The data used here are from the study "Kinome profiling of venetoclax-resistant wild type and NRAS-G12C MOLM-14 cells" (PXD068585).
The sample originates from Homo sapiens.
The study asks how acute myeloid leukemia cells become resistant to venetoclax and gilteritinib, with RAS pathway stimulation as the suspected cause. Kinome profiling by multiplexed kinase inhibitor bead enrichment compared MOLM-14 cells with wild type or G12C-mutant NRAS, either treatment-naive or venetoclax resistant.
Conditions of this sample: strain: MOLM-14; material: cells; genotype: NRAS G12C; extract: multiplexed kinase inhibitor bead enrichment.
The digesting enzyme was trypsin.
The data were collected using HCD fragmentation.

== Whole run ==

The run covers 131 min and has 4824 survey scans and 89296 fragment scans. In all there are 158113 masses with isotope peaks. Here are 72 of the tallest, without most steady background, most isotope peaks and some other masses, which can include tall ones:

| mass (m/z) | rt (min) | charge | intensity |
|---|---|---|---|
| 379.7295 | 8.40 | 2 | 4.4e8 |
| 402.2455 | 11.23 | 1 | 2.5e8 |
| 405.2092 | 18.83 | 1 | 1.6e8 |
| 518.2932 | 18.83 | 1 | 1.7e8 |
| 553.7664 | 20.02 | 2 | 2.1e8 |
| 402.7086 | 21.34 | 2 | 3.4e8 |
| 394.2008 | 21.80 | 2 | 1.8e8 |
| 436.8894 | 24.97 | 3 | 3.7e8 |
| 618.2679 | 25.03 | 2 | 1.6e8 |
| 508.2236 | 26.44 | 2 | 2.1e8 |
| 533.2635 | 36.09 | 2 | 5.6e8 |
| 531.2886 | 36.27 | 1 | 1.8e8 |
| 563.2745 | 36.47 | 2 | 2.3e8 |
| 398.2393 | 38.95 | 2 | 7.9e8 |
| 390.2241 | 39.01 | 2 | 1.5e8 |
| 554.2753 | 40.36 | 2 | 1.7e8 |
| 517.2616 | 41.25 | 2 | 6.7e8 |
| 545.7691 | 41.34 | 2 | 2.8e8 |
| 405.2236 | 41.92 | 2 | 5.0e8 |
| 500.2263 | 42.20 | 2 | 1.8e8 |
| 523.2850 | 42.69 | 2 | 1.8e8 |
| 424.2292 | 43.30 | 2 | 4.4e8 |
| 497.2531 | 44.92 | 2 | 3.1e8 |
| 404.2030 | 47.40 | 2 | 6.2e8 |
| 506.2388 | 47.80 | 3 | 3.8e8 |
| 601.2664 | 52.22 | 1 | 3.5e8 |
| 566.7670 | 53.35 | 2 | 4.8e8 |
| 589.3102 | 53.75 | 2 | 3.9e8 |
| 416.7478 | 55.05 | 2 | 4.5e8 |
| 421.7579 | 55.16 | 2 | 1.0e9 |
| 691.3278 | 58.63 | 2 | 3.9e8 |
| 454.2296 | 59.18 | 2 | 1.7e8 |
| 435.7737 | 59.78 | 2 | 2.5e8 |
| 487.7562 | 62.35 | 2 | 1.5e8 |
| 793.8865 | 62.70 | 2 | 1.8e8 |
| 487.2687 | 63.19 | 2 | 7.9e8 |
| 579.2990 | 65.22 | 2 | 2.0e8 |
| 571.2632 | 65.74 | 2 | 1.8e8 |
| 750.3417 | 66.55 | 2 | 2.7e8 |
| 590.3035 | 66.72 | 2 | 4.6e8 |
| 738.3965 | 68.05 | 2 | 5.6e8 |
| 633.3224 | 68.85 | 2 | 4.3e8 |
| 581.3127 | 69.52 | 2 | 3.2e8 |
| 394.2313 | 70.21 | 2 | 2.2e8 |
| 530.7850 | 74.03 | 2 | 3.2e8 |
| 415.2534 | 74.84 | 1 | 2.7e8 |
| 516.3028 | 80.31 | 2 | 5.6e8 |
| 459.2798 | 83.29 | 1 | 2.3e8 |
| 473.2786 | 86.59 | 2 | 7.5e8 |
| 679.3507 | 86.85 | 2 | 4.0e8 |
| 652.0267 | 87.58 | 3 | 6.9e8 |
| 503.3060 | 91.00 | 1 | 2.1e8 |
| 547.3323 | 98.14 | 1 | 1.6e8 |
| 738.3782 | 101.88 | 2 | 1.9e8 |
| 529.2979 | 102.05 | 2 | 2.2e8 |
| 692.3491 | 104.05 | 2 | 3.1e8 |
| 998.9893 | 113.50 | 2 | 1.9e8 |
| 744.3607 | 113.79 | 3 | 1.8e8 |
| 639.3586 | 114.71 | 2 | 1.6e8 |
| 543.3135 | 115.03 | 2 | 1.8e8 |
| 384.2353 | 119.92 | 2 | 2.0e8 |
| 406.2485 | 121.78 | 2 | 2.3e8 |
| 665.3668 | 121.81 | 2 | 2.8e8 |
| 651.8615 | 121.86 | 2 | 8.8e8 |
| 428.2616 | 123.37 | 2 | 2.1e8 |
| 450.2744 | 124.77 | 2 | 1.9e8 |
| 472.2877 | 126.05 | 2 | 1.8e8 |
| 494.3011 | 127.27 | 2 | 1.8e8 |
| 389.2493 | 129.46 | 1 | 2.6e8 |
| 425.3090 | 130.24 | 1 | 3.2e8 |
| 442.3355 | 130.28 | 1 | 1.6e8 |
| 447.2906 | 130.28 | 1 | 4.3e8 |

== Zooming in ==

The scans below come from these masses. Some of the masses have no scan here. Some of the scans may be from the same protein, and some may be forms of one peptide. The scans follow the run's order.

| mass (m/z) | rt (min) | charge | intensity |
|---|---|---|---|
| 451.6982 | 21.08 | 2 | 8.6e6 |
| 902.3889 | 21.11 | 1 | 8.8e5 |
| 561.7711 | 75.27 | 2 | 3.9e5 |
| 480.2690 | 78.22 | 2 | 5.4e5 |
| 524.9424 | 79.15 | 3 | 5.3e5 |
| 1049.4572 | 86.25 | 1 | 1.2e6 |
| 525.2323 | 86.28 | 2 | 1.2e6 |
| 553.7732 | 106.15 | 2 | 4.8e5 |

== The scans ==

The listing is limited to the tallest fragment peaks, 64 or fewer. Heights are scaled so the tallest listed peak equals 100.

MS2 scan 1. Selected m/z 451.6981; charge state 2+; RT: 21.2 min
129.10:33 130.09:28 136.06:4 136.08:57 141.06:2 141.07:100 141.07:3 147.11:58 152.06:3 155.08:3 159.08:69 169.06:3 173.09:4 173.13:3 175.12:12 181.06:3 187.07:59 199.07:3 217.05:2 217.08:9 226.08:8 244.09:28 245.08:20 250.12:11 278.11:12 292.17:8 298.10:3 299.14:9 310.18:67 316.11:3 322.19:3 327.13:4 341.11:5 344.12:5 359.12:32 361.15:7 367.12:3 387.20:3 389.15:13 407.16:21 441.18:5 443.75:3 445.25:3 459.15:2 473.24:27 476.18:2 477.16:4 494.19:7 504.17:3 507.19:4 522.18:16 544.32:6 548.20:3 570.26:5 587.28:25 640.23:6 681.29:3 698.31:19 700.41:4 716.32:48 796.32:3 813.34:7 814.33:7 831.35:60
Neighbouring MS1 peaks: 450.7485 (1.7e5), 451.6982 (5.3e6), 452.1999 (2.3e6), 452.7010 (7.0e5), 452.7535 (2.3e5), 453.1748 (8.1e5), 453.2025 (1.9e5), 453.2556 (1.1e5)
First choice: ADENYYK, probability 99%
Source protein: Tyrosine-protein kinase SYK (SYK, P43405)
Peak annotations: 129.10 y1-18, 130.09 y1-17, 136.08 Imm-Y, 147.11 y1, 159.08 a2, 169.06 b2-18, 187.07 b2, 217.08 int(DE-28), 226.08 int(EN-18), 244.09 int(EN), 245.08 int(DE), 250.12 int(NY-28), 278.11 int(NY), 292.17 y2-18, 298.10 b3-18, 299.14 int(YY-28), 310.18 y2, 316.11 b3, 327.13 int(YY), 341.11 int(DEN-18), 359.12 int(DEN), 389.15 int(ENY-18), 407.16 int(ENY), 441.18 int(NYY), 473.24 y3, 522.18 int(DENY), 570.26 y4-17, 587.28 y4, 698.31 y5-18, 716.32 y5, 813.34 y6-18, 814.33 y6-17, 831.35 y6

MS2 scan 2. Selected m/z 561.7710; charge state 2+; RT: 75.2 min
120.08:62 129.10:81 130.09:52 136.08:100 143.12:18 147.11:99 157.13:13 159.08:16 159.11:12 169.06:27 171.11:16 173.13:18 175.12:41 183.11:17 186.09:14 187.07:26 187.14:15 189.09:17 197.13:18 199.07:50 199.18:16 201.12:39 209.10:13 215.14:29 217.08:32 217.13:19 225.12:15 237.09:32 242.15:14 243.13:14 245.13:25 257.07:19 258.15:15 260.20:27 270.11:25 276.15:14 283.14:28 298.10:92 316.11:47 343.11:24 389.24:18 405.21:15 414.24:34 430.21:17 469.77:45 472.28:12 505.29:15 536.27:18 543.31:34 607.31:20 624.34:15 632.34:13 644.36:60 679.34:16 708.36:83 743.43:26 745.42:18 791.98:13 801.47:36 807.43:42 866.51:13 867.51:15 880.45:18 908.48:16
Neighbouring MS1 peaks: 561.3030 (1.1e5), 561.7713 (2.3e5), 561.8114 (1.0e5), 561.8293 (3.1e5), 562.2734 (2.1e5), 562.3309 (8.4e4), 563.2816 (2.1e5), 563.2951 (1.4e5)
First choice: [Acetyl]-GSEVTAM[Oxidation]LEK, probability 85%
Source protein: Tyrosine-protein kinase SYK (SYK, P43405)
Peak annotations: 129.10 y1-18, 130.09 y1-17, 147.11 y1, 159.08 a2, 169.06 b2-18, 187.07 b2, 258.15 y2-18, 276.15 y2, 298.10 b3-18, 316.11 b3, 389.24 y3, 472.28 y4-64, 536.27 y4, 607.31 y5, 644.36 y6-64, 708.36 y6, 743.43 y7-64, 807.43 y7

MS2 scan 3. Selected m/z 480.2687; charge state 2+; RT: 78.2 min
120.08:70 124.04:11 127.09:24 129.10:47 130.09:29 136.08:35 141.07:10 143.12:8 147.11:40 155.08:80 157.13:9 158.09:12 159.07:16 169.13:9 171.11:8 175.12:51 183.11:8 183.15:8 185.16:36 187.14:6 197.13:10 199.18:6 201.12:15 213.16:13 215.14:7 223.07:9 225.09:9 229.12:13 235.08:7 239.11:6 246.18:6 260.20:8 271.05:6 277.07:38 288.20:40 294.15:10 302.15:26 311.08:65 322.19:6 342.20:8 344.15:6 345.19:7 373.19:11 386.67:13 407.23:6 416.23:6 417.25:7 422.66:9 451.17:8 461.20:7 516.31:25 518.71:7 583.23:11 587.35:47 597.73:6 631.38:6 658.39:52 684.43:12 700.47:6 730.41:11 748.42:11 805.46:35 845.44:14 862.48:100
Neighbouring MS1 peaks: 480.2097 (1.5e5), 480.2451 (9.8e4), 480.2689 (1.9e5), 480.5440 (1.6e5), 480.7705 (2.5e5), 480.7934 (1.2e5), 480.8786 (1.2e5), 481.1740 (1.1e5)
First choice: PGFAAVELR, probability 99%
Source protein: Tyrosine-protein kinase SYK (SYK, P43405)
Peak annotations: 120.08 Imm-F, 127.09 a2, 143.12 int(AV-28), 155.08 b2, 158.09 y1-17, 171.11 int(AV), 175.12 y1, 201.12 int(VE-28), 229.12 int(VE), 288.20 y2, 302.15 b3, 342.20 int(VEL), 345.19 a4, 373.19 b4, 417.25 y3, 516.31 y4, 587.35 y5, 658.39 y6, 805.46 y7, 862.48 y8

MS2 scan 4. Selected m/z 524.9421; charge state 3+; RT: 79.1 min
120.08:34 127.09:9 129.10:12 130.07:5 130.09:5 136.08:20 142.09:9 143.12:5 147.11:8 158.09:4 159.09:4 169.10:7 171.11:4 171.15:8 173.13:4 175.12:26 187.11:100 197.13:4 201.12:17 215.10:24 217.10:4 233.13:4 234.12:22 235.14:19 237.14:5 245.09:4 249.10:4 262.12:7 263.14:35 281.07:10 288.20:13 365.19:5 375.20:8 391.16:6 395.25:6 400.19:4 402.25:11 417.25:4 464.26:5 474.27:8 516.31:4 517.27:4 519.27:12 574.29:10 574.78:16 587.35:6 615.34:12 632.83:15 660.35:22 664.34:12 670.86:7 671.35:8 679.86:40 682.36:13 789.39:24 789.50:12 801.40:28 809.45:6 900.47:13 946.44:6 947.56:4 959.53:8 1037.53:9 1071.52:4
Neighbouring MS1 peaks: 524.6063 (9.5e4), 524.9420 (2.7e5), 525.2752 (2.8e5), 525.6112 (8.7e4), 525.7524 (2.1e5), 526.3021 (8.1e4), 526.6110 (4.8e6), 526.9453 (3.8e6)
Against scan 3, this peptide measures about 613.28 Da heavier. Recurring here: that scan's y1, y2, y3, y4 and y5.
First choice: DVENRPGFAAVELR, probability 99%
Source protein: Tyrosine-protein kinase SYK (SYK, P43405)
Peak annotations: 120.08 Imm-F, 158.09 y1-17, 175.12 y1, 187.11 a2, 215.10 b2, 288.20 y2, 400.19 int(ENR), 417.25 y3, 516.31 y4, 519.27 parent-17^3+, 587.35 y5, 615.34 y11^2+, 670.86 y12-18^2+, 671.35 y12-17^2+, 679.86 y12^2+, 959.53 y9

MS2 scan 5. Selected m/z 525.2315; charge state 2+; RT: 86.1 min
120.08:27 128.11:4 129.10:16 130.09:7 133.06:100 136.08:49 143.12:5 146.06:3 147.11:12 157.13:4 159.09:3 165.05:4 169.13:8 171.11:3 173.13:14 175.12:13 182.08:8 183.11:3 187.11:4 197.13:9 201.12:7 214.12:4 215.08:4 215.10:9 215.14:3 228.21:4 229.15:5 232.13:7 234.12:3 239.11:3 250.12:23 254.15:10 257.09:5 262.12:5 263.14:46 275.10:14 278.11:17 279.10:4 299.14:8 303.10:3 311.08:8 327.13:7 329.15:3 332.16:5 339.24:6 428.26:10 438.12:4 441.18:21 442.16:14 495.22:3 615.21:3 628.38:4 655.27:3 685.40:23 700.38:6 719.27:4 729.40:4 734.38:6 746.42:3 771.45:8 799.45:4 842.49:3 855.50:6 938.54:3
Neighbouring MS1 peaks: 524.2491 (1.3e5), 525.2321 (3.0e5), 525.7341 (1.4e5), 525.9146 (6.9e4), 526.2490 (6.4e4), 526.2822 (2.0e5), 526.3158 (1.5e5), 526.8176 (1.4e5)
First choice: NYYYDVVN, probability 95%
Source protein: Tyrosine-protein kinase SYK (SYK, P43405)
Peak annotations: 133.06 y1, 136.08 Imm-Y, 214.12 y2-18, 215.10 y2-17, 232.13 y2, 250.12 a2, 278.11 b2, 441.18 b3, 442.16 int(YYD), 719.27 b5

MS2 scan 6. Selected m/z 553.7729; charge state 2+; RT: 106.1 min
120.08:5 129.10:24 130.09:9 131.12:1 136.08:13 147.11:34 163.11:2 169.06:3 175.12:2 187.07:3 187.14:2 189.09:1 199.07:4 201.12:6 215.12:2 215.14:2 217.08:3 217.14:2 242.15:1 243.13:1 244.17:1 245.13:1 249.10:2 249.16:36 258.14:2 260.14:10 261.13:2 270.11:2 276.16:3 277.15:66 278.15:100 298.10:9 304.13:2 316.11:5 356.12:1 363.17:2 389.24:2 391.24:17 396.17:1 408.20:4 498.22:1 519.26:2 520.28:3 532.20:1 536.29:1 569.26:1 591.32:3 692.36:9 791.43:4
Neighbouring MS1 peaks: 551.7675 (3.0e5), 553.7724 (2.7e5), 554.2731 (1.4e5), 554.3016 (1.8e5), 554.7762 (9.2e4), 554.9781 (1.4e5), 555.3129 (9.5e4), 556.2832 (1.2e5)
Relative to scan 2, this peptide measures about 16.00 Da lighter. Shared peaks include scan 2's b2, b3, y1, y2 and y3. Moved by the same mass: scan 2's y4 to 520.28, y5 to 591.32, y6 to 692.36, y7 to 791.43.
First choice: [Acetyl]-GSEVTAMLEK, probability 85%
Source protein: Tyrosine-protein kinase SYK (SYK, P43405)
Peak annotations: 129.10 y1-18, 130.09 y1-17, 147.11 y1, 169.06 b2-18, 187.07 b2, 258.14 y2-18, 276.16 y2, 298.10 b3-18, 304.13 int(TAM), 316.11 b3, 389.24 y3, 498.22 b5-18, 520.28 y4, 569.26 b6-18, 591.32 y5, 692.36 y6, 791.43 y7

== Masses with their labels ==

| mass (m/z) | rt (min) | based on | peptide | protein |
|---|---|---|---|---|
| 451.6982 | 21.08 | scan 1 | ADENYYK | SYK |
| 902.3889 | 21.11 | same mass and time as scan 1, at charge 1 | ADENYYK | SYK |
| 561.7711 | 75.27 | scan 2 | [Acetyl]-GSEVTAM[Oxidation]LEK | SYK |
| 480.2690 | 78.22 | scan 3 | PGFAAVELR | SYK |
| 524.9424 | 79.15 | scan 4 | DVENRPGFAAVELR | SYK |
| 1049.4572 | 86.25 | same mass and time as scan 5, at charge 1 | NYYYDVVN | SYK |
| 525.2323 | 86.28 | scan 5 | NYYYDVVN | SYK |
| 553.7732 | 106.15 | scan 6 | [Acetyl]-GSEVTAMLEK | SYK |

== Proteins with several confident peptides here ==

- Scans 1, 2, 3, 4, 5 and 6: 5 peptides of Tyrosine-protein kinase SYK (SYK, P43405). These scans cover residues 521-527, 578-587, 612-625 and 628-635 of its 635 residues.